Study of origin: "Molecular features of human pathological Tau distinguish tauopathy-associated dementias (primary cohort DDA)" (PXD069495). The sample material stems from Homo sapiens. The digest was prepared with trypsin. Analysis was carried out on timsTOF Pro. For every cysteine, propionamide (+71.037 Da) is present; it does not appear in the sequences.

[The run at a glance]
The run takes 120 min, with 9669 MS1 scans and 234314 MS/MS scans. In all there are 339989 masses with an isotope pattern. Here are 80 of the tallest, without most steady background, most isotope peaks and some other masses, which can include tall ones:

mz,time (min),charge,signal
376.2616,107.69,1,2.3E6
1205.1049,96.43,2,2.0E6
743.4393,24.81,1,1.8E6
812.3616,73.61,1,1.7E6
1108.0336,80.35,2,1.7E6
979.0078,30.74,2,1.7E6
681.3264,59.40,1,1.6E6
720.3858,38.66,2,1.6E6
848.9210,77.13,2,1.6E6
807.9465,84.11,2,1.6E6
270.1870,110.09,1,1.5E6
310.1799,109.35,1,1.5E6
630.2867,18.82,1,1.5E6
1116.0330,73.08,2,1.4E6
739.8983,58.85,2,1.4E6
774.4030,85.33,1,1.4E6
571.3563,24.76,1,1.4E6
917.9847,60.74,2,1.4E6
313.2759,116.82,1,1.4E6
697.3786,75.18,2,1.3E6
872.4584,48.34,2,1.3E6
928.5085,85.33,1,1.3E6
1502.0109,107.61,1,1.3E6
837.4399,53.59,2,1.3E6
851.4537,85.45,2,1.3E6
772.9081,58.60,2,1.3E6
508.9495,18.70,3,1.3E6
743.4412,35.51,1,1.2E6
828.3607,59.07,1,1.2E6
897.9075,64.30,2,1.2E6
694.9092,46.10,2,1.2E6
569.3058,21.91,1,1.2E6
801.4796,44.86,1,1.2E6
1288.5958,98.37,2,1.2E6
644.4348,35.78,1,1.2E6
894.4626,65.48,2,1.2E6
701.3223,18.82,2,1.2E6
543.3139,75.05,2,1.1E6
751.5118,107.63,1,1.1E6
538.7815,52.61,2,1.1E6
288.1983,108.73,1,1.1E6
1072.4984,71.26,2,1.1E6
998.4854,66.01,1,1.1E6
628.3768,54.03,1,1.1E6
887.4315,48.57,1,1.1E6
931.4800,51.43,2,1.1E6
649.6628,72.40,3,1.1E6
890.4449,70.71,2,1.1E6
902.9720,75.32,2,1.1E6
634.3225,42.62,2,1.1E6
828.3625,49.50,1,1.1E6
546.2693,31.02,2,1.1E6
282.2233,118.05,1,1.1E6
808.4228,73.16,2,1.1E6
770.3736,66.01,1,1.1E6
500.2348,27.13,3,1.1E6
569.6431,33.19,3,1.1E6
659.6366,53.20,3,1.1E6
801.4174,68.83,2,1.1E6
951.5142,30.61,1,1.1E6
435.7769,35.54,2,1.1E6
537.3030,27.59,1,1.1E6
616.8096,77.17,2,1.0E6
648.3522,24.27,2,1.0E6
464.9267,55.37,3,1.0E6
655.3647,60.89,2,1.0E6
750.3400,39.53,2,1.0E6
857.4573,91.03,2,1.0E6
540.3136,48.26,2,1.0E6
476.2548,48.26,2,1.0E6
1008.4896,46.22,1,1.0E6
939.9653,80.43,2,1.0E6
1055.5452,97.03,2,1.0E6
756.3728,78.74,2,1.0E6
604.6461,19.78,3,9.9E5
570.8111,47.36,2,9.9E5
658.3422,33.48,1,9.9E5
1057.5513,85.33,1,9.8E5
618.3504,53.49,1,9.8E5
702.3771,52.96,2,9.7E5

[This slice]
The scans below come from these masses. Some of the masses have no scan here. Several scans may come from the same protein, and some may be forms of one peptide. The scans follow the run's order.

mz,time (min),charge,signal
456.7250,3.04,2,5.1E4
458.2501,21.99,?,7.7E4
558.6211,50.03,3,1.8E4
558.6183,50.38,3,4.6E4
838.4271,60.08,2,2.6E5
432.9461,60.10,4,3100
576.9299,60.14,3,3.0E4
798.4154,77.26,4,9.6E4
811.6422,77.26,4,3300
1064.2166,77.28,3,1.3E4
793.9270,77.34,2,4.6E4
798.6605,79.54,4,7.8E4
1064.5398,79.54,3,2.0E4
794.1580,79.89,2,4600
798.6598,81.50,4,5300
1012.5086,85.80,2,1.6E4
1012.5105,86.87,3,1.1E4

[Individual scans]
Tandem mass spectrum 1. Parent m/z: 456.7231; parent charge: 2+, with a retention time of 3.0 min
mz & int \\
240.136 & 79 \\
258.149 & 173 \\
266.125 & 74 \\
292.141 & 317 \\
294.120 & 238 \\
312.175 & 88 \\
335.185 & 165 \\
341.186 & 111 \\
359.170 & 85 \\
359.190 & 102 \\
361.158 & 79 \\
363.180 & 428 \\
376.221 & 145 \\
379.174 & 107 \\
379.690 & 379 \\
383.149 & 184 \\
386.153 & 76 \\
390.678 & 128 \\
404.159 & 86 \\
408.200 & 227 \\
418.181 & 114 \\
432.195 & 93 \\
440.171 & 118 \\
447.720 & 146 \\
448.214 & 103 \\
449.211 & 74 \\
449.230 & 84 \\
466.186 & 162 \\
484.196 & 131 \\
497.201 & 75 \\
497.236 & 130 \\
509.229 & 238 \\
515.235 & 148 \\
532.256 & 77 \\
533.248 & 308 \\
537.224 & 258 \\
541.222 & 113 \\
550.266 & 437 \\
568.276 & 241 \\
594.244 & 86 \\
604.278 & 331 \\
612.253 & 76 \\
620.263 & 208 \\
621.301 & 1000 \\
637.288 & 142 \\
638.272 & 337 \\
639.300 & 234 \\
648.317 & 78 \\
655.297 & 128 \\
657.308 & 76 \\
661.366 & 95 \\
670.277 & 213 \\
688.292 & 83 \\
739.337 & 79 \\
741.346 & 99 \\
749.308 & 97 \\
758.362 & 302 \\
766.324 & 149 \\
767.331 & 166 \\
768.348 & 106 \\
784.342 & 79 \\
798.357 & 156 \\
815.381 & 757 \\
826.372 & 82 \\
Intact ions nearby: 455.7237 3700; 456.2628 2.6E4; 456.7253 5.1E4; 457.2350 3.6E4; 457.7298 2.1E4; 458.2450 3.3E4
Peak labels: {"y2-NH3": 258.149, "internal GHA": 266.125, "b3": 292.141, "a4": 335.185, "y3-NH3": 359.190, "b4": 363.180, "y3": 376.221, "y6²⁺": 379.690, "internal HAC": 383.149, "internal CTQ-H2O": 386.153, "internal CTQ": 404.159, "y7²⁺": 408.200, "internal GHAC": 440.171, "prec-H2O²⁺": 447.720, "prec-NH3²⁺": 448.214, "internal HACT": 484.196, "a5": 509.229, "y4-H2O": 532.256, "y4-NH3": 533.248, "b5": 537.224, "y4": 550.266, "y5-NH3": 604.278, "b6-H2O": 620.263, "y5": 621.301, "b6": 638.272, "y6-NH3": 741.346, "b7-NH3": 749.308, "y6": 758.362, "b7": 766.324, "y7-NH3": 798.357, "y7": 815.381}
Proposed sequence: PGHACTQK (confidence 99%)
Protein: Fructose-bisphosphate aldolase A (ALDOA, P04075)

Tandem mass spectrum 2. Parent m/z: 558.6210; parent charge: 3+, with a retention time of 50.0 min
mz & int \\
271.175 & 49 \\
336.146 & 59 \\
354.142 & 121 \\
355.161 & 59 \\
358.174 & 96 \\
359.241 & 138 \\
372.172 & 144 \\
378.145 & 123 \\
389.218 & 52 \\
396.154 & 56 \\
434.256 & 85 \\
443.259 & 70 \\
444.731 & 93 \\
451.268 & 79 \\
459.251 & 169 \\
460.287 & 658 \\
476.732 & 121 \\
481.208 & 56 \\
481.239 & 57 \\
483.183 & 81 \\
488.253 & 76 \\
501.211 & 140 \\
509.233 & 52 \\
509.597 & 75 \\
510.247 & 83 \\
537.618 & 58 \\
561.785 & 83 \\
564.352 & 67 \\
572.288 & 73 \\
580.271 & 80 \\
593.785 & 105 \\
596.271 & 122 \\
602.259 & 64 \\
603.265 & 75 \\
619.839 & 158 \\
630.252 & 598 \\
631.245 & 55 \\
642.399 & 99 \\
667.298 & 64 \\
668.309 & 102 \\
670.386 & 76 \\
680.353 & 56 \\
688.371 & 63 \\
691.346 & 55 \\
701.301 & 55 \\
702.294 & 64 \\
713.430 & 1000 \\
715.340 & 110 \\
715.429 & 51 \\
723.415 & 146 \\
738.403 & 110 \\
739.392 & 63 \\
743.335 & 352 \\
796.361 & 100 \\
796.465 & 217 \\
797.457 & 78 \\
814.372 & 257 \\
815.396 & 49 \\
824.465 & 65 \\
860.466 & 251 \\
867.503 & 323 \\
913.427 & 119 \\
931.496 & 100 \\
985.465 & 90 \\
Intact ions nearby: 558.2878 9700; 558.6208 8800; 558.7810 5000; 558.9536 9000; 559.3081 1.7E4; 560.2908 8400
Peak labels: {"y2-NH3": 271.175, "internal SHE": 354.142, "y3": 359.241, "internal HEE": 396.154, "y4-NH3": 443.259, "y4": 460.287, "b8²⁺": 481.208, "internal SHEE": 483.183, "b4": 501.211, "internal HEEI": 509.233, "a5": 602.259, "b5": 630.252, "y6": 642.399, "y7": 713.430, "a6": 715.340, "b6": 743.335, "b7-H2O": 796.361, "y8-CH4SO": 796.465, "b7": 814.372, "y8": 860.466, "y9-CH4SO": 867.503, "y9": 931.496}
Proposed sequence: FSHEEIAM[+15.9949]AT[-18.0106]VTALR (confidence 90%)
Protein: Fructose-bisphosphate aldolase A (ALDOA, P04075)

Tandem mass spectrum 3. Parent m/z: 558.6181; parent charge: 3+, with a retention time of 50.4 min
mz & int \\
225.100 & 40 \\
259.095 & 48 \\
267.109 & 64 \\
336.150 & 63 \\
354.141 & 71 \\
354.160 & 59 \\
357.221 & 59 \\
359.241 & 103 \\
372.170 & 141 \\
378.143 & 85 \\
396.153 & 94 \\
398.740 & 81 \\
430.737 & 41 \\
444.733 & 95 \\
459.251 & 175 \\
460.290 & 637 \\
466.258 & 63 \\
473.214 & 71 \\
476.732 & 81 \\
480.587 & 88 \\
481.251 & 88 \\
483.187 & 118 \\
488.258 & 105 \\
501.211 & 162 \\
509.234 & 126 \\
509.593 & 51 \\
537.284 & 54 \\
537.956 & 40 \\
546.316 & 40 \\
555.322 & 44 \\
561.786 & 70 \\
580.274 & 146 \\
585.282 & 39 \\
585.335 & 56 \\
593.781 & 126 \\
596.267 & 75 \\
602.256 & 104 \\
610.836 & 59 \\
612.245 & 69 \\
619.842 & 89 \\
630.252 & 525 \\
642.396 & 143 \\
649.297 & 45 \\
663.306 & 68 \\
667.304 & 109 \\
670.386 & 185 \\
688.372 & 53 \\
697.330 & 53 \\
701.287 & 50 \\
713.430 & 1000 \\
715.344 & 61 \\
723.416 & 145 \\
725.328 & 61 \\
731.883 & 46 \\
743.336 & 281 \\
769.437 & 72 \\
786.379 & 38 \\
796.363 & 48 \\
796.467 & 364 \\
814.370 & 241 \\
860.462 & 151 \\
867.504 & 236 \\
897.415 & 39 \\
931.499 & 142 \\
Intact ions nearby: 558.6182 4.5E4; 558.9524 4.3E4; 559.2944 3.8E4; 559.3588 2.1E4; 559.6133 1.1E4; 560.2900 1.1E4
Same precursor as scan 2 and at about the same time. Shared peaks include scan 2's b6, b7, y3, y4, y6, y7, y8 and y9.
Peak labels: {"internal SH": 225.100, "internal EE": 259.095, "internal HE": 267.109, "internal SHE": 354.141, "b3-H2O": 354.160, "y7²⁺": 357.221, "y3": 359.241, "b3": 372.170, "internal HEE-H2O": 378.143, "internal HEE": 396.153, "y8-CH4SO²⁺": 398.740, "y8²⁺": 430.737, "y4": 460.290, "y9²⁺": 466.258, "a4": 473.214, "internal SHEE": 483.187, "b4": 501.211, "internal HEEI": 509.234, "y14³⁺": 509.593, "prec-CH4SO³⁺": 537.284, "a5": 602.256, "b5-H2O": 612.245, "b5": 630.252, "y6": 642.396, "b12-H2O²⁺": 649.297, "y7": 713.430, "a6": 715.344, "b6-H2O": 725.328, "b6": 743.336, "a7": 786.379, "b7-H2O": 796.363, "y8-CH4SO": 796.467, "b7": 814.370, "y8": 860.462, "y9-CH4SO": 867.504, "b8-CH4SO": 897.415, "y9": 931.499}
Proposed sequence: FSHEEIAM[+15.9949]AT[-18.0106]VTALR (confidence 85%)
Protein: Fructose-bisphosphate aldolase A (ALDOA, P04075)

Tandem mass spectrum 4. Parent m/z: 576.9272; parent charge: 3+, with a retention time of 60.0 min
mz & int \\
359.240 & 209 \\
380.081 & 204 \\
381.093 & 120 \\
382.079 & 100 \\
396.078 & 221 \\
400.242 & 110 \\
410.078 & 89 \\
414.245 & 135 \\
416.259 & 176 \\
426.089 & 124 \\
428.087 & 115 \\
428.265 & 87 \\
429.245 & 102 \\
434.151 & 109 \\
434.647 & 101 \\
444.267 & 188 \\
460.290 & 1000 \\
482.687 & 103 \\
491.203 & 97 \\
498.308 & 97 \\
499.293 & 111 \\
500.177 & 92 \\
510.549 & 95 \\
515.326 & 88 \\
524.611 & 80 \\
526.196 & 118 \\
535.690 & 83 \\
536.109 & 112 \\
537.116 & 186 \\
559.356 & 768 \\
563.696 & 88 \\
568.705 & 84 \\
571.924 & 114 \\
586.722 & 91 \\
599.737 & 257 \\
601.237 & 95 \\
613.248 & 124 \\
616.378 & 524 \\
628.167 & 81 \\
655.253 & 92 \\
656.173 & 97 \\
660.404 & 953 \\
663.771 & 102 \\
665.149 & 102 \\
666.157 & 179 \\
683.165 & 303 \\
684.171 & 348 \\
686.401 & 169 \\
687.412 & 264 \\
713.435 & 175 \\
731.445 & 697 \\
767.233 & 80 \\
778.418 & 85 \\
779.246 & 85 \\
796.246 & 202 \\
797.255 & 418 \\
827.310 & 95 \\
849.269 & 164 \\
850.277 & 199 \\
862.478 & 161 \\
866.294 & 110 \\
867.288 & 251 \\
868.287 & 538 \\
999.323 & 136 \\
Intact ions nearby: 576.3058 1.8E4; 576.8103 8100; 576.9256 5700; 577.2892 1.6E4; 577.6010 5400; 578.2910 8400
Peak labels: {"y3": 359.240, "b7²⁺": 434.151, "y4": 460.290, "y5": 559.356, "y6": 660.404, "b5-H2O": 665.149, "b5": 683.165, "y7-H2O": 713.435, "y7": 731.445, "b6": 796.246, "b7-H2O": 849.269, "y8": 862.478, "b7": 867.288}
Proposed sequence: FSHEEIAMATVTALR, carrying an iron(III) ion in place of three protons (+52.911 Da) at an undetermined site (confidence 90%)
Protein: Fructose-bisphosphate aldolase A (ALDOA, P04075)

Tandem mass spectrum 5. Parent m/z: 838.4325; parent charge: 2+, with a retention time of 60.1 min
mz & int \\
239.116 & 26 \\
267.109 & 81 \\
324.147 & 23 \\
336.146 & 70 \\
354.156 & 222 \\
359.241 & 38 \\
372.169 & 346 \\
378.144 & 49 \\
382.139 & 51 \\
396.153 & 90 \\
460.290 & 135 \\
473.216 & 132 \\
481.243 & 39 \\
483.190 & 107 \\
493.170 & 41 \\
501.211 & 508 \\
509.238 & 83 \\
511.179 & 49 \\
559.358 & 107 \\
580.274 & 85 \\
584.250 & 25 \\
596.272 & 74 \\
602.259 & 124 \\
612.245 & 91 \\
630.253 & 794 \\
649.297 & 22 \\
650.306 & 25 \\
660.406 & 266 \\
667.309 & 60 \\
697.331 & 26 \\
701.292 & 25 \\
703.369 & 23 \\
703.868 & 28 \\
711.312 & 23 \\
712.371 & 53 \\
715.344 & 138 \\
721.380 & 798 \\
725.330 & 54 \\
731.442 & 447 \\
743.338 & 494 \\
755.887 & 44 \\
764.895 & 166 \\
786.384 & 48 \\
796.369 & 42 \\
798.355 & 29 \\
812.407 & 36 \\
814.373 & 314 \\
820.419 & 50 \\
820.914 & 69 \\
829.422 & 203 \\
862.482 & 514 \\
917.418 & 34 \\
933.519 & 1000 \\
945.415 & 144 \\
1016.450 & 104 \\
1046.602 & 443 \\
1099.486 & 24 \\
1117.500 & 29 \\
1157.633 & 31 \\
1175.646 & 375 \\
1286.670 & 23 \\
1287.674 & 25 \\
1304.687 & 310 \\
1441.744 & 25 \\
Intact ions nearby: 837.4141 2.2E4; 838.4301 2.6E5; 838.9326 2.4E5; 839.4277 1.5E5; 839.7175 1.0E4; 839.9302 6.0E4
Compared with scan 4, this peptide measures about 52.91 Da lighter. The peaks in common include scan 4's y3, y4, y5, y6, y7 and y8. Shifted by that mass: that scan's b5 to 630.253, b6 to 743.338, b7 to 814.373.
Peak labels: {"internal HE-CO": 239.116, "internal HE": 267.109, "b3-H2O": 354.156, "y3": 359.241, "b3": 372.169, "internal HEE-H2O": 378.144, "internal HEE": 396.153, "y4": 460.290, "b8²⁺": 473.216, "b4": 501.211, "internal HEEI": 509.238, "y5": 559.358, "a5": 602.259, "b5-H2O": 612.245, "b5": 630.253, "b12-H2O²⁺": 650.306, "y6": 660.406, "y13-H2O²⁺": 712.371, "a6": 715.344, "y13²⁺": 721.380, "b6-H2O": 725.330, "y7": 731.442, "b6": 743.338, "y14-H2O²⁺": 755.887, "y14²⁺": 764.895, "a7": 786.384, "b7-H2O": 796.369, "b7": 814.373, "prec-H2O²⁺": 829.422, "y8": 862.482, "a8": 917.418, "y9": 933.519, "b8": 945.415, "b9": 1016.450, "y10": 1046.602, "b10-H2O": 1099.486, "b10": 1117.500, "y11-H2O": 1157.633, "y11": 1175.646, "y12-H2O": 1286.670, "y12-NH3": 1287.674, "y12": 1304.687, "y13": 1441.744}
Proposed sequence: FSHEEIAMATVTALR (confidence 99%)
Protein: Fructose-bisphosphate aldolase A (ALDOA, P04075)

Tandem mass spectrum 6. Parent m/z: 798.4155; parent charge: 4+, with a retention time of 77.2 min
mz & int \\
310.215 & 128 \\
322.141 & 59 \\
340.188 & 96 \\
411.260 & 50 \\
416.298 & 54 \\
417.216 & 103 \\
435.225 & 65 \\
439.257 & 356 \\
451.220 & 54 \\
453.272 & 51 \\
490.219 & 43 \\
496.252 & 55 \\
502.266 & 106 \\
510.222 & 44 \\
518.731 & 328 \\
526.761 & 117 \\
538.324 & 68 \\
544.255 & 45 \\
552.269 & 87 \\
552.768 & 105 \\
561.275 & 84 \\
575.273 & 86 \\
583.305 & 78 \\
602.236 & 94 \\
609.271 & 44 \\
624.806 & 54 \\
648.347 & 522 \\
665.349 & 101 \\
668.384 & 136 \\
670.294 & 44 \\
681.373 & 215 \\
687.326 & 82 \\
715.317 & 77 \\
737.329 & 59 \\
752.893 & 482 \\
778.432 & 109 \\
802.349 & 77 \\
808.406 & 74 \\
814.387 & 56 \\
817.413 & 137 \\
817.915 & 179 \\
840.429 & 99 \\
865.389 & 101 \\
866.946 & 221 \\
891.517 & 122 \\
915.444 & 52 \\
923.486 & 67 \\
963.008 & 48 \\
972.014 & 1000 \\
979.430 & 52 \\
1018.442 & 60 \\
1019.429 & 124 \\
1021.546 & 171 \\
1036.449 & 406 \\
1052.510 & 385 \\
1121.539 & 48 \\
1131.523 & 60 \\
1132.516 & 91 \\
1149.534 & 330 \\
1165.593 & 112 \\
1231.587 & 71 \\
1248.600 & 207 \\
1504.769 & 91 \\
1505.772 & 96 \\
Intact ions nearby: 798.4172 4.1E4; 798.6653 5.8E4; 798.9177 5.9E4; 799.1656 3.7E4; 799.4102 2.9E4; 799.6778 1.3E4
Peak labels: {"internal IVP": 310.215, "b3": 322.141, "internal PEI": 340.188, "y3": 416.298, "b4-H2O": 417.216, "b4": 435.225, "internal PIVE": 439.257, "internal PEIL": 453.272, "y13³⁺": 502.266, "y9²⁺": 526.761, "internal ICQQ": 544.255, "y10²⁺": 583.305, "b5": 609.271, "y17³⁺": 648.347, "internal PIVEPE": 665.349, "y5": 668.384, "y18³⁺": 681.373, "b6": 737.329, "y13²⁺": 752.893, "y14-H2O²⁺": 808.406, "y14²⁺": 817.413, "y14²⁺ iso1": 817.915, "y7": 840.429, "b7": 865.389, "y15²⁺": 866.946, "y16²⁺": 923.486, "y17-H2O²⁺": 963.008, "y17²⁺": 972.014, "b8": 979.430, "b9-H2O": 1018.442, "b9-NH3": 1019.429, "y18²⁺": 1021.546, "b9": 1036.449, "y9": 1052.510, "a10": 1121.539, "b10-H2O": 1131.523, "b10-NH3": 1132.516, "b10": 1149.534, "y10": 1165.593, "b11-NH3": 1231.587, "b11": 1248.600, "y13": 1504.769, "y27-NH3²⁺": 1505.772}
Proposed sequence: YASICQQNGIVPIVEPEILPDGDHDLKR (confidence 99%)
Protein: Fructose-bisphosphate aldolase A (ALDOA, P04075) (or a close relative)

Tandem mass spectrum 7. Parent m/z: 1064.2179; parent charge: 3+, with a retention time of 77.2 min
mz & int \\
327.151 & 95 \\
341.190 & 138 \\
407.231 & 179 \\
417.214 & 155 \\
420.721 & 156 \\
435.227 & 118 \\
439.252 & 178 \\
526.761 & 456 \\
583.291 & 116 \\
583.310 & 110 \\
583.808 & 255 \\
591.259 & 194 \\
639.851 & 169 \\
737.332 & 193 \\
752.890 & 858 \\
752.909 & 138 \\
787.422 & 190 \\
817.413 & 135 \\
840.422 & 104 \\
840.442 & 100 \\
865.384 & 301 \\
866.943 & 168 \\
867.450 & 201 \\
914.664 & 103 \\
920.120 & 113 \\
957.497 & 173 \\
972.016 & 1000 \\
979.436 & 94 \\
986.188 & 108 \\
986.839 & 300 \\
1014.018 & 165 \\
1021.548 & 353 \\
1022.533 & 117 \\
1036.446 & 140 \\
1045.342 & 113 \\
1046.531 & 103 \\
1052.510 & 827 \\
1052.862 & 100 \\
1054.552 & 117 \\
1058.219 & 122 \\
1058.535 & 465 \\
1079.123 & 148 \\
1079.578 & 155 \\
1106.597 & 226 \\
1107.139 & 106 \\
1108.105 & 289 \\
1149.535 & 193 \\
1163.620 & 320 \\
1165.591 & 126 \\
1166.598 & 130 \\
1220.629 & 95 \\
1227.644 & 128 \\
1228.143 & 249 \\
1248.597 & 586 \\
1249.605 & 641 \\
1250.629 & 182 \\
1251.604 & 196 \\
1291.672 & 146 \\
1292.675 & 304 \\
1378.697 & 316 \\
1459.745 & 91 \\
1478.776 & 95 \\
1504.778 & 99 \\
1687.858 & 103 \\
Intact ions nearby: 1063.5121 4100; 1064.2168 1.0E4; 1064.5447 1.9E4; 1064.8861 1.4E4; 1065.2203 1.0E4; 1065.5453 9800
The same neutral mass as scan 6, in a different charge state and at about the same time. The peaks in common include that scan's y10, y10²⁺, y13, y13²⁺, y14²⁺, y15²⁺, y17²⁺ and y18²⁺.
Peak labels: {"a4": 407.231, "b4-H2O": 417.214, "y7²⁺": 420.721, "b4": 435.227, "internal PIVE": 439.252, "y9²⁺": 526.761, "y10²⁺": 583.310, "b5-H2O": 591.259, "y11²⁺": 639.851, "b6": 737.332, "y13²⁺": 752.890, "y14²⁺": 817.413, "y7": 840.442, "b7": 865.384, "y15²⁺": 866.943, "y15²⁺ iso1": 867.450, "y17²⁺": 972.016, "b8": 979.436, "y18²⁺": 1021.548, "b9": 1036.446, "y9": 1052.510, "prec-H2O³⁺": 1058.219, "prec-NH3³⁺": 1058.535, "y20²⁺": 1106.597, "b10": 1149.535, "y21²⁺": 1163.620, "y10": 1165.591, "y10 iso1": 1166.598, "y22²⁺": 1227.644, "y22²⁺ iso1": 1228.143, "b11": 1248.597, "b11 iso1": 1249.605, "y23²⁺": 1291.672, "y24²⁺": 1378.697, "y26²⁺": 1478.776, "y13": 1504.778}
Proposed sequence: YASICQQNGIVPIVEPEILPDGDHDLKR (confidence 99%)
Protein: Fructose-bisphosphate aldolase A (ALDOA, P04075) (or a close relative)

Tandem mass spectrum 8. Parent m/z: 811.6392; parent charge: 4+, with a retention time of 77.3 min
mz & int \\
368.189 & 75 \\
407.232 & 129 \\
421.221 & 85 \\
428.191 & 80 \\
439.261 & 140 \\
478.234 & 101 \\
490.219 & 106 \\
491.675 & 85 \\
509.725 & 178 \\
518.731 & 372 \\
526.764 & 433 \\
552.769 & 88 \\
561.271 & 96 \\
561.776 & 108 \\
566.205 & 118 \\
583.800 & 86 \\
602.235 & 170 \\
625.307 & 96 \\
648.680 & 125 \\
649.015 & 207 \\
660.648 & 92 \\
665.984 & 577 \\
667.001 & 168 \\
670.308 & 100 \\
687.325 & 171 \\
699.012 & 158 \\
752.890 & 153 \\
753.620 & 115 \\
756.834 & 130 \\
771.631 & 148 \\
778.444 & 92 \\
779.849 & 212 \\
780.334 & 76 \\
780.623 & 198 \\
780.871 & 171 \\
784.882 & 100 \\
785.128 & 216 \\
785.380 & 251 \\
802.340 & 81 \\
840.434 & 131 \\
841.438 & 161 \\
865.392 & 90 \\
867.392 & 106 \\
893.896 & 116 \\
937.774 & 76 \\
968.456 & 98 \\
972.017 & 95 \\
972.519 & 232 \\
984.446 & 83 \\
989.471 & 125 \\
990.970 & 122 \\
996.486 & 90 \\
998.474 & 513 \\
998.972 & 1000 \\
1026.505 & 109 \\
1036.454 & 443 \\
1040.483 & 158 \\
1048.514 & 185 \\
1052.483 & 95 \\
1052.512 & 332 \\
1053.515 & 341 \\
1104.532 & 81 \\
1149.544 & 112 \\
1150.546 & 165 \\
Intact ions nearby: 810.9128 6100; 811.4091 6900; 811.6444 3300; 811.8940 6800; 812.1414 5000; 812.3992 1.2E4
Peak labels: {"internal QQNG": 428.191, "y8²⁺": 478.234, "y9²⁺": 526.764, "y17³⁺": 665.984, "y18³⁺": 699.012, "y13²⁺": 752.890, "y7": 840.434, "b7": 865.392, "y17-H2O²⁺": 989.471, "y17²⁺": 998.474, "y17²⁺ iso1": 998.972, "b9": 1036.454, "y9": 1052.512, "y9 iso1": 1053.515, "y19²⁺": 1104.532, "b10": 1149.544}
Proposed sequence: YASICQQNGIVPIVEPEILPDGDHDLKR with an iron(III) ion in place of three protons (+52.911 Da); the site is not settled (confidence 40%)
Protein: Fructose-bisphosphate aldolase A (ALDOA, P04075) (or a close relative), if the peptide is right

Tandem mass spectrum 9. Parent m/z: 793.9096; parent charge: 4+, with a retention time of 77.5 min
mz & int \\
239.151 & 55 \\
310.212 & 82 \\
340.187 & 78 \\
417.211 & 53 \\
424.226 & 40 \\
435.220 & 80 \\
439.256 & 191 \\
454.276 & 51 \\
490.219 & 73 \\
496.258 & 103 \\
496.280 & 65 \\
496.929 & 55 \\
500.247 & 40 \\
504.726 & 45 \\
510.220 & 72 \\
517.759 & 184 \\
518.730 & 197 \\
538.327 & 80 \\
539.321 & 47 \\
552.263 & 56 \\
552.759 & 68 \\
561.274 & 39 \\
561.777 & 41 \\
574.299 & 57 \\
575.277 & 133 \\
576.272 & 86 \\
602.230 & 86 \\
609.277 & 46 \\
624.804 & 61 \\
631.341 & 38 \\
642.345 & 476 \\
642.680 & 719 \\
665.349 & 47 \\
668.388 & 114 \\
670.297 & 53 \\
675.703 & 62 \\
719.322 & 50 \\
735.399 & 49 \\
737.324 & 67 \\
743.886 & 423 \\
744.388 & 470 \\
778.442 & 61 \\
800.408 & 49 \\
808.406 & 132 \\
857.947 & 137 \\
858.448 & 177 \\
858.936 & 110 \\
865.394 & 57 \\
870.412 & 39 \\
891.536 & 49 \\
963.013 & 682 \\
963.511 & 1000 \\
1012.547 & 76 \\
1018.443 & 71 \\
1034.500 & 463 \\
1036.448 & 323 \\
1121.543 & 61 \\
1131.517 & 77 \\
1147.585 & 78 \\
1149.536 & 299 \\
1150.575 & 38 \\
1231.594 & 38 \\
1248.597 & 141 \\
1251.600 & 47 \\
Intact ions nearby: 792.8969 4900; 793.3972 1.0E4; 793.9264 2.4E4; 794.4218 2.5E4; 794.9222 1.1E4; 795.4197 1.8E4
Peak labels: {"internal IVP": 310.212, "internal PEI": 340.187, "b4-H2O": 417.211, "b4": 435.220, "internal PIVE": 439.256, "y13³⁺": 496.258, "y9²⁺": 517.759, "y10²⁺": 574.299, "b5": 609.277, "y17³⁺": 642.345, "y17³⁺ iso1": 642.680, "internal PIVEPE": 665.349, "y5": 668.388, "b6-H2O": 719.322, "b6": 737.324, "y13²⁺": 743.886, "y13²⁺ iso1": 744.388, "y14²⁺": 808.406, "y15²⁺": 857.947, "y15²⁺ iso1": 858.448, "b7": 865.394, "y17²⁺": 963.013, "y17²⁺ iso1": 963.511, "y18²⁺": 1012.547, "b9-H2O": 1018.443, "y9": 1034.500, "b9": 1036.448, "a10": 1121.543, "b10-H2O": 1131.517, "y10": 1147.585, "b10": 1149.536, "b11-NH3": 1231.594, "b11": 1248.597}
Proposed sequence: YASICQQNGIVPIVEPEILPD[-18.0106]GDHDLKR (confidence 20%) / YASICQQNGIVPIVEPEILPDGD[-18.0106]HDLKR (confidence 15%)
Positional isomers that this scan does not fully resolve.
Protein: Fructose-bisphosphate aldolase A (ALDOA, P04075) (or a close relative), if the peptide is right

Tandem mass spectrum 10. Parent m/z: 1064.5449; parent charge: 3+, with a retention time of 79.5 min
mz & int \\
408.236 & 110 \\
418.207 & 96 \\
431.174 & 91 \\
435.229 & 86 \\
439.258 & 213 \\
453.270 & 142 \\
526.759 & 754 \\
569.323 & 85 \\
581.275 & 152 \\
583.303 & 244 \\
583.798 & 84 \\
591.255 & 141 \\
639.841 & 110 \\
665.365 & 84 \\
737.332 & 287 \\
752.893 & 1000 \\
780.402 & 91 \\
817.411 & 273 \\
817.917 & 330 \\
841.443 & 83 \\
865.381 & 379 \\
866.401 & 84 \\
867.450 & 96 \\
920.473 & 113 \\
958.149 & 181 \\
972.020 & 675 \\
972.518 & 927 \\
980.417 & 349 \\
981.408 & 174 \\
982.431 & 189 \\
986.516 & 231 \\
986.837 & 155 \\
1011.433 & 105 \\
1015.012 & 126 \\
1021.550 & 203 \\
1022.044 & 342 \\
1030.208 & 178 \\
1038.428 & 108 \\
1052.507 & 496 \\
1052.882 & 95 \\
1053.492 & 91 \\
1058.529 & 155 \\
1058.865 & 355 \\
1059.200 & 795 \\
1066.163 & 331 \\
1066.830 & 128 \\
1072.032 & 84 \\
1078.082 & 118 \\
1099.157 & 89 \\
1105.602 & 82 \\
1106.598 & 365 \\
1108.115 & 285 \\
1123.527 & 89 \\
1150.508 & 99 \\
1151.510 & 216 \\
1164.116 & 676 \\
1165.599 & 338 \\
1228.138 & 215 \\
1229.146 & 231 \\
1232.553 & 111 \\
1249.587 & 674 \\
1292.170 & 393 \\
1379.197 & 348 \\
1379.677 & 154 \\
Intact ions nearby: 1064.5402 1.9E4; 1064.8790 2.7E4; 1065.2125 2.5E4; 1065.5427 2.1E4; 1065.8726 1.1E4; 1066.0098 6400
Compared with scan 6, the neutral mass is about 0.98 Da heavier. Shared peaks include scan 6's y9, y9²⁺, y10, y10²⁺, y13²⁺, y14²⁺, y17²⁺ and y18²⁺. Shifted by that mass: scan 6's b8 to 980.417, b10 to 1150.508, b11 to 1249.587.
Peak labels: {"b4": 435.229, "internal PIVE": 439.258, "internal PEIL": 453.270, "y9²⁺": 526.759, "y10²⁺": 583.303, "b5-H2O": 591.255, "y11²⁺": 639.841, "b6": 737.332, "y13²⁺": 752.893, "y14²⁺": 817.411, "y14²⁺ iso1": 817.917, "b7": 865.381, "y17²⁺": 972.020, "y17²⁺ iso1": 972.518, "b8": 980.417, "y18²⁺": 1021.550, "y18²⁺ iso1": 1022.044, "y9": 1052.507, "prec-H2O³⁺": 1058.529, "prec-NH3³⁺": 1058.865, "prec-NH3³⁺ iso1": 1059.200, "y19²⁺": 1078.082, "y20²⁺": 1106.598, "b10": 1150.508, "y21²⁺": 1164.116, "y10": 1165.599, "y22²⁺": 1228.138, "b11-NH3": 1232.553, "b11": 1249.587, "y23²⁺": 1292.170, "y24²⁺": 1379.197, "b25-H2O²⁺": 1379.677}
Proposed sequence: YASICQQN[+0.9840]GIVPIVEPEILPDGDHDLKR (confidence 90%)
Protein: Fructose-bisphosphate aldolase A (ALDOA, P04075) (or a close relative)

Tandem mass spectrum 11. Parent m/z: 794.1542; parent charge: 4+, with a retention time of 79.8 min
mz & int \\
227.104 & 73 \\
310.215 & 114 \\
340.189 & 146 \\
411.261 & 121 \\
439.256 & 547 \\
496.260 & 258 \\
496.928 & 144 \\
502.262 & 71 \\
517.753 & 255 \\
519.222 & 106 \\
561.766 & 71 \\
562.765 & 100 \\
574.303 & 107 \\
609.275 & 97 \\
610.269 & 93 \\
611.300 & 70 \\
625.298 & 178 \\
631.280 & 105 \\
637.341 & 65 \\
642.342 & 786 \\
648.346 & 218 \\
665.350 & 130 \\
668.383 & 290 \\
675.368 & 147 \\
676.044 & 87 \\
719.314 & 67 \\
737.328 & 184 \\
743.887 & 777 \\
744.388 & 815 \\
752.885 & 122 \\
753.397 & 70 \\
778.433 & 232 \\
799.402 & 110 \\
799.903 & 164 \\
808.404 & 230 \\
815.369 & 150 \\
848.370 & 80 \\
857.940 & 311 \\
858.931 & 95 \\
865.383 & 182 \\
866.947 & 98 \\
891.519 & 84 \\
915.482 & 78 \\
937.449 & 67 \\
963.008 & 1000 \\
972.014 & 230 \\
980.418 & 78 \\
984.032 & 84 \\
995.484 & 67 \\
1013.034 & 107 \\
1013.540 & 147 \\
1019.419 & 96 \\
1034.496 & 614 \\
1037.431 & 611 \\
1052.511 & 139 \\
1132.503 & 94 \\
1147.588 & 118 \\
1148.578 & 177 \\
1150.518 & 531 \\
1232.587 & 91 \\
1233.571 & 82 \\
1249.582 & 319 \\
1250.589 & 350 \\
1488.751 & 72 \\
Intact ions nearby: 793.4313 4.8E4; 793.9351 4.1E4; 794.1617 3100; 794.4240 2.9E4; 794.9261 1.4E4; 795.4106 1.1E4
Peak labels: {"internal EP": 227.104, "internal PIVE": 439.256, "y13³⁺": 502.262, "y9-H2O²⁺": 517.753, "b5": 609.275, "y17³⁺": 648.346, "internal PIVEPE": 665.350, "y5": 668.383, "b6-H2O": 719.314, "b6": 737.328, "y13-H2O²⁺": 743.887, "y13-H2O²⁺ iso1": 744.388, "y13²⁺": 752.885, "y14-H2O²⁺": 808.404, "y15-H2O²⁺": 857.940, "b7": 865.383, "y15²⁺": 866.947, "y8-H2O": 937.449, "y17-H2O²⁺": 963.008, "y17²⁺": 972.014, "y18-NH3²⁺": 1013.034, "y18-NH3²⁺ iso1": 1013.540, "b9": 1019.419, "y9-H2O": 1034.496, "y9": 1052.511, "b10": 1132.503, "y10-H2O": 1147.588, "y10-NH3": 1148.578}
Proposed sequence: YASICQQN[-17.0265]GIVPIVEPEILPDGDHDLKR (confidence 30%) / YASICQQ[-17.0265]NGIVPIVEPEILPDGDHDLKR (confidence 5%)
Positional isomers that this scan does not fully resolve.
Protein: Fructose-bisphosphate aldolase A (ALDOA, P04075) (or a close relative), if the peptide is right

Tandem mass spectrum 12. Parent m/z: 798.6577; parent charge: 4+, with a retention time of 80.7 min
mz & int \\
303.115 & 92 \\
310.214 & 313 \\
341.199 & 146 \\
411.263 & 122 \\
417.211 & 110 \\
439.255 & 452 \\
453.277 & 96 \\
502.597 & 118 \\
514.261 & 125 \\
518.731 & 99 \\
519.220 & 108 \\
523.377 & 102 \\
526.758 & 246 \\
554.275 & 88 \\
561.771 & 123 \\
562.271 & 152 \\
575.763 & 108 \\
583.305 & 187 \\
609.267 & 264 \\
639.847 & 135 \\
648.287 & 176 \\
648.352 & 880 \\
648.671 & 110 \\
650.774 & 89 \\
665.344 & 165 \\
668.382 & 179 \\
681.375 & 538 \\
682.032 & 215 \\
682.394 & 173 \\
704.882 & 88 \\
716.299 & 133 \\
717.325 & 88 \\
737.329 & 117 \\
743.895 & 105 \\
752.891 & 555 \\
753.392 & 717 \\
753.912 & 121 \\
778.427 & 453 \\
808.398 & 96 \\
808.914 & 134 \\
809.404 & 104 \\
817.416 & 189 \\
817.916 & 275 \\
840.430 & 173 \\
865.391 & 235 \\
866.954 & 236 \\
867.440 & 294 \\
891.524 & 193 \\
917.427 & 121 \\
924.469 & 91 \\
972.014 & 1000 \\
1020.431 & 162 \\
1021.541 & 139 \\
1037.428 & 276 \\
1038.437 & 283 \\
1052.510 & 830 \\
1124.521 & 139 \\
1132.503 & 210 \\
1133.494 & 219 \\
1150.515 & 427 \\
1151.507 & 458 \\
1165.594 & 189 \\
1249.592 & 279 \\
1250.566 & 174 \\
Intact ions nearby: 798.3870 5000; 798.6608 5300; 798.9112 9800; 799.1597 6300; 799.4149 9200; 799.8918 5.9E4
The same neutral mass as scan 10, in a different charge state. Shared peaks include scan 10's y9²⁺, y10, y10²⁺, y11²⁺, y13²⁺, y14²⁺, y17²⁺ and y18²⁺.
Peak labels: {"internal CQ": 303.115, "internal IVP": 310.214, "b4-H2O": 417.211, "internal PIVE": 439.255, "y9²⁺": 526.758, "y10²⁺": 583.305, "b5": 609.267, "y11²⁺": 639.847, "y17³⁺": 648.352, "y5": 668.382, "y18³⁺": 681.375, "b6": 737.329, "y13-H2O²⁺": 743.895, "y13²⁺": 752.891, "y13²⁺ iso1": 753.392, "y14-H2O²⁺": 808.398, "y14-NH3²⁺": 808.914, "y14²⁺": 817.416, "y14²⁺ iso1": 817.916, "y7": 840.430, "b7": 865.391, "y15²⁺": 866.954, "y17²⁺": 972.014, "y18²⁺": 1021.541, "b9": 1037.428, "b9 iso1": 1038.437, "y9": 1052.510, "b10-H2O": 1132.503, "b10-NH3": 1133.494, "b10": 1150.515, "y10": 1165.594, "b11": 1249.592}
Proposed sequence: YASICQQN[+0.9840]GIVPIVEPEILPDGDHDLKR (confidence 90%)
Protein: Fructose-bisphosphate aldolase A (ALDOA, P04075) (or a close relative)

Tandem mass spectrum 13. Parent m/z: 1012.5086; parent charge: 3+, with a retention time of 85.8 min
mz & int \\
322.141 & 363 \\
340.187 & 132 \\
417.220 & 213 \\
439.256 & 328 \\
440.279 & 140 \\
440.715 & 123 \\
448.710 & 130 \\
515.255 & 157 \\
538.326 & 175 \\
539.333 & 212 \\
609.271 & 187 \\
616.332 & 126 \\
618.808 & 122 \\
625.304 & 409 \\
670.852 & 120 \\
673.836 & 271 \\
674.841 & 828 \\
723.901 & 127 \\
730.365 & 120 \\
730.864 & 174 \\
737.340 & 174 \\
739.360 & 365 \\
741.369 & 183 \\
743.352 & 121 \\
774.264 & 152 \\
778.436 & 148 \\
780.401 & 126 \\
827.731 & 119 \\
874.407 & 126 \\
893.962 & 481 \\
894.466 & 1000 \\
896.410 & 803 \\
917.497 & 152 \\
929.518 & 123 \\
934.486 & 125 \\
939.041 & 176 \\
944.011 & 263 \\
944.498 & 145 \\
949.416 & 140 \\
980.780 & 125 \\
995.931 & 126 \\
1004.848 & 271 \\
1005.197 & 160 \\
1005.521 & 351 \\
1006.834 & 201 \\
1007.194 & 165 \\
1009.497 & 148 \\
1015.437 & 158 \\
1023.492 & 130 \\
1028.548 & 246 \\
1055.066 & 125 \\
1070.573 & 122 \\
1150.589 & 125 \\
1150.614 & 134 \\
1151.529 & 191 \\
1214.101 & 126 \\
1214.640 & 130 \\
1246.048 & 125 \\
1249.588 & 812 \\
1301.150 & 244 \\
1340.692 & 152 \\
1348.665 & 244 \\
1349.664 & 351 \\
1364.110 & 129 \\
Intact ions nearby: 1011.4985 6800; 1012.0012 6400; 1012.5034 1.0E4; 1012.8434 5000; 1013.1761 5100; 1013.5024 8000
Against scan 12, the neutral mass is about 156.10 Da lighter. The peaks in common include that scan's b5, b6 and b11. Moved by the same mass, divided by the ion's charge: that scan's y9 to 896.410 (y8 here), y9²⁺ to 448.710 (y8²⁺ here), y10 to 1009.497 (y9 here), y13²⁺ to 674.841 (y12²⁺ here), y14²⁺ to 739.360 (y13²⁺ here).
Peak labels: {"b3": 322.141, "internal PEI": 340.187, "b4-H2O": 417.220, "internal PIVE": 439.256, "y8²⁺": 448.710, "b5": 609.271, "y12²⁺": 674.841, "y13-H2O²⁺": 730.365, "y13-H2O²⁺ iso1": 730.864, "b6": 737.340, "y13²⁺": 739.360, "y16²⁺": 893.962, "y16²⁺ iso1": 894.466, "y8": 896.410, "y17-H2O²⁺": 934.486, "prec-NH3³⁺": 1006.834, "y9": 1009.497, "y19²⁺": 1028.548, "b11": 1249.588, "y23²⁺": 1301.150, "y12": 1348.665, "y12 iso1": 1349.664}
Proposed sequence: YASICQQN[+0.9840]GIVPIVEPEILPDGDHDLK (confidence 85%)
Protein: Fructose-bisphosphate aldolase A (ALDOA, P04075) (or a close relative)

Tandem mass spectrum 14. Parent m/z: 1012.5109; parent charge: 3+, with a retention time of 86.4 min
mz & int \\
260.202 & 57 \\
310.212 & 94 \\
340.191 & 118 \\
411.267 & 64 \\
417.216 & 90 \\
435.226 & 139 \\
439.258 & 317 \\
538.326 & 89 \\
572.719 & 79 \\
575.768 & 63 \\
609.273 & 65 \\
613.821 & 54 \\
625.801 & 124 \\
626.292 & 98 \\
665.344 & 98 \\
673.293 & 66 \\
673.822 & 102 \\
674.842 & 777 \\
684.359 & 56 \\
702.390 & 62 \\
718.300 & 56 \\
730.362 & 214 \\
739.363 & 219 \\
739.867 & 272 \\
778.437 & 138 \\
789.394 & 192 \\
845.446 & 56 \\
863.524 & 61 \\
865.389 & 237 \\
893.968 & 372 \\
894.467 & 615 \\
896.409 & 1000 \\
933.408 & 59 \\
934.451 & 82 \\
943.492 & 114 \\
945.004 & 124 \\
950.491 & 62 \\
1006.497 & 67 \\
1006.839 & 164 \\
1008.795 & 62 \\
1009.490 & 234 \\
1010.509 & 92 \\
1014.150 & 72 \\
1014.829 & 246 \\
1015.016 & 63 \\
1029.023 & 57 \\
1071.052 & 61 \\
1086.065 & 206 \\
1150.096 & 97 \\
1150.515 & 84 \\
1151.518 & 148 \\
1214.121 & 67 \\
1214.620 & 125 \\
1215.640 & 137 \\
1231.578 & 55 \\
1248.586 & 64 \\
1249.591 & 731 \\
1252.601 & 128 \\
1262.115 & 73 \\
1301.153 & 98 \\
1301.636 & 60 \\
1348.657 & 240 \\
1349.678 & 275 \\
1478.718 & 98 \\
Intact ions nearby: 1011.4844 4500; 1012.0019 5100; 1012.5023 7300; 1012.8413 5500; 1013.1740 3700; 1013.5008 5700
The same precursor as scan 13. The peaks in common include scan 13's b11, y8, y9, y12, y12²⁺, y13²⁺, y16²⁺ and y23²⁺.
Peak labels: {"internal IVP": 310.212, "b4-H2O": 417.216, "b4": 435.226, "internal PIVE": 439.258, "b5": 609.273, "y12²⁺": 674.842, "y13-H2O²⁺": 730.362, "y13²⁺": 739.363, "y13²⁺ iso1": 739.867, "y15²⁺": 845.446, "b7": 865.389, "y16²⁺": 893.968, "y16²⁺ iso1": 894.467, "y8": 896.409, "y17²⁺": 943.492, "prec-H2O³⁺": 1006.497, "prec-NH3³⁺": 1006.839, "y9": 1009.490, "y20²⁺": 1086.065, "y21²⁺": 1150.096, "b10": 1150.515, "y22²⁺": 1214.121, "y22²⁺ iso1": 1214.620, "b11-H2O": 1231.578, "b11": 1249.591, "y23²⁺": 1301.153, "y12": 1348.657}
Proposed sequence: YASICQQN[+0.9840]GIVPIVEPEILPDGDHDLK (confidence 85%)
Protein: Fructose-bisphosphate aldolase A (ALDOA, P04075) (or a close relative)

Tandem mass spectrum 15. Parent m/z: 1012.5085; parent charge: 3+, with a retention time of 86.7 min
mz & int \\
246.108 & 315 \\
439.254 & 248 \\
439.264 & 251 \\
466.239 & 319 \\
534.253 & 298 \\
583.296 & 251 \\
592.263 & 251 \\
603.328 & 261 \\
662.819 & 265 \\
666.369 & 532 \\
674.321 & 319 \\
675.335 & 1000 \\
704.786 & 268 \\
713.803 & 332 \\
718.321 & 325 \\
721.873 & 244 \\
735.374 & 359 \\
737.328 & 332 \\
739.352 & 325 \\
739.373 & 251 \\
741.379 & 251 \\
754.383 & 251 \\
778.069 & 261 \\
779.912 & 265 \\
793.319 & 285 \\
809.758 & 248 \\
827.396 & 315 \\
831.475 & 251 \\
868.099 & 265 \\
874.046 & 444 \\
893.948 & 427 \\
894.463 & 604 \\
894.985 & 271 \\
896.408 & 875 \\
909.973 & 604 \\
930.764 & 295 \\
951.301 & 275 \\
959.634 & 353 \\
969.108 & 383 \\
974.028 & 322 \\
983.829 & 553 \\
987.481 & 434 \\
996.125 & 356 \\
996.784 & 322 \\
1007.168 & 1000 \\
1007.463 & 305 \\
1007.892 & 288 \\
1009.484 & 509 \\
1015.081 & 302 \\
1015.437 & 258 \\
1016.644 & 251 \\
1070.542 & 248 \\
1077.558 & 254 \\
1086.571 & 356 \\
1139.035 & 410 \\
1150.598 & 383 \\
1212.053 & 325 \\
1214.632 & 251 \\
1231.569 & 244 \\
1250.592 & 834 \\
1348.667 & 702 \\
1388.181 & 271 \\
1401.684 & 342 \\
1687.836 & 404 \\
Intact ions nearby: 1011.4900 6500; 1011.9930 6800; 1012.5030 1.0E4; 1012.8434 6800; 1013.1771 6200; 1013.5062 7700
Peak labels: {"b6": 737.328, "y13²⁺": 739.352, "y16²⁺": 893.948, "y8": 896.408, "y9": 1009.484, "y20-NH3²⁺": 1077.558, "b11-H2O": 1231.569, "y12": 1348.667, "b15": 1687.836}
Proposed sequence: YASICQQN[+0.9840]GIVPIVEPEILPDGDHDLK (confidence 50%) / YASICQQNGIVPIVEPEILPDGDHDLK picked at isotope +1 (confidence 5%)
Protein: Fructose-bisphosphate aldolase A (ALDOA, P04075) (or a close relative), if the peptide is right

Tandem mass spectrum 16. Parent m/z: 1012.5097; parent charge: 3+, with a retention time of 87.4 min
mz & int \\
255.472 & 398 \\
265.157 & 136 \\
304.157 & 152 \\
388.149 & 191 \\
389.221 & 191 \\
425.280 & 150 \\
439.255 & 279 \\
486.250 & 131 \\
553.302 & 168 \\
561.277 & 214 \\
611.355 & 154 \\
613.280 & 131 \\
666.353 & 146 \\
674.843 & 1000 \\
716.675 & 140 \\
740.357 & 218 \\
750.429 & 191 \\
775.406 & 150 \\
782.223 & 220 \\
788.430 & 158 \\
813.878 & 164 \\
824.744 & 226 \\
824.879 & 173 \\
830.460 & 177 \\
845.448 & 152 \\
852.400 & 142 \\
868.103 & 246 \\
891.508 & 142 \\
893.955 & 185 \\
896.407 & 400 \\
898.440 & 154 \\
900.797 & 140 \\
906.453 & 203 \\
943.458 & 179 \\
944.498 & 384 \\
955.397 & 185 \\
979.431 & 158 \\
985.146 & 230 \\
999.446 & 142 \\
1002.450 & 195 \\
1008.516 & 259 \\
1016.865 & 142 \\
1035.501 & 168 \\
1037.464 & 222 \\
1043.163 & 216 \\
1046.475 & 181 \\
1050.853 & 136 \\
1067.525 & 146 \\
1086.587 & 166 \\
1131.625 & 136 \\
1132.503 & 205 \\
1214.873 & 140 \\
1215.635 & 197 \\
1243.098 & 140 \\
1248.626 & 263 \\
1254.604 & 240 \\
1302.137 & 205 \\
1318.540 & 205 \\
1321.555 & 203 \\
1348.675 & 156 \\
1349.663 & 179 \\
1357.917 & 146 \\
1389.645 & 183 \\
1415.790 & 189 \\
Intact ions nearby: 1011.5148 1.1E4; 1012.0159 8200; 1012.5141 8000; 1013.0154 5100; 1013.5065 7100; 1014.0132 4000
Peak labels: {"y12²⁺": 674.843, "y15²⁺": 845.448, "y16²⁺": 893.955, "y8": 896.407, "b10-H2O": 1132.503, "y12": 1348.675}
Proposed sequence: YASICQQN[+0.9840]GIVPIVEPEILPDGDHDLK (confidence 40%) / YASICQQNGIVPIVEPEILPDGDHDLK picked at isotope +1 (confidence 10%)
Protein: Fructose-bisphosphate aldolase A (ALDOA, P04075) (or a close relative), if the peptide is right

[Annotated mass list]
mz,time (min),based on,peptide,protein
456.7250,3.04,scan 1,PGHACTQK,ALDOA
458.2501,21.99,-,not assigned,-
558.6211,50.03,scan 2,FSHEEIAM[+15.9949]AT[-18.0106]VTALR,ALDOA
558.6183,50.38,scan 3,FSHEEIAM[+15.9949]AT[-18.0106]VTALR,ALDOA
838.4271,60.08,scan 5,FSHEEIAMATVTALR,ALDOA
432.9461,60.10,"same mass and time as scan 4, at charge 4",FSHEEIAMATVTALR with an iron(III) ion in place of three protons (+52.911 Da); the site is not settled,ALDOA
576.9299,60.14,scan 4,FSHEEIAMATVTALR with an iron(III) ion in place of three protons (+52.911 Da) (unlocalised),ALDOA
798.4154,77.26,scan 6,YASICQQNGIVPIVEPEILPDGDHDLKR,ALDOA (or a close relative)
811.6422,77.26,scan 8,YASICQQNGIVPIVEPEILPDGDHDLKR with an iron(III) ion in place of three protons (+52.911 Da) (unlocalised) (only a guess),"ALDOA (or a close relative), if the peptide is right"
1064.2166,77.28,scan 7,YASICQQNGIVPIVEPEILPDGDHDLKR,ALDOA (or a close relative)
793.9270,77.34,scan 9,YASICQQNGIVPIVEPEILPD[-18.0106]GDHDLKR (only a guess),"ALDOA (or a close relative), if the peptide is right"
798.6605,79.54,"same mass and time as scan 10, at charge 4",YASICQQN[+0.9840]GIVPIVEPEILPDGDHDLKR,ALDOA (or a close relative)
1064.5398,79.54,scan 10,YASICQQN[+0.9840]GIVPIVEPEILPDGDHDLKR,ALDOA (or a close relative)
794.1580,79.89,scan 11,YASICQQN[-17.0265]GIVPIVEPEILPDGDHDLKR (only a guess),"ALDOA (or a close relative), if the peptide is right"
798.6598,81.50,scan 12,YASICQQN[+0.9840]GIVPIVEPEILPDGDHDLKR,ALDOA (or a close relative)
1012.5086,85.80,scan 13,YASICQQN[+0.9840]GIVPIVEPEILPDGDHDLK,ALDOA (or a close relative)
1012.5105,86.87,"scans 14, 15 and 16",YASICQQN[+0.9840]GIVPIVEPEILPDGDHDLK,ALDOA (or a close relative)

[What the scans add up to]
- Scans 1, 2, 3, 4, 5, 6, 7, 10, 12, 13 and 14: 4 peptides of Fructose-bisphosphate aldolase A (ALDOA, P04075). These scans cover residues 174-201 and 236-258 of its 364 residues. 2 of the peptides could also come from a close relative. Scans 8, 9, 11, 15 and 16 may belong here too.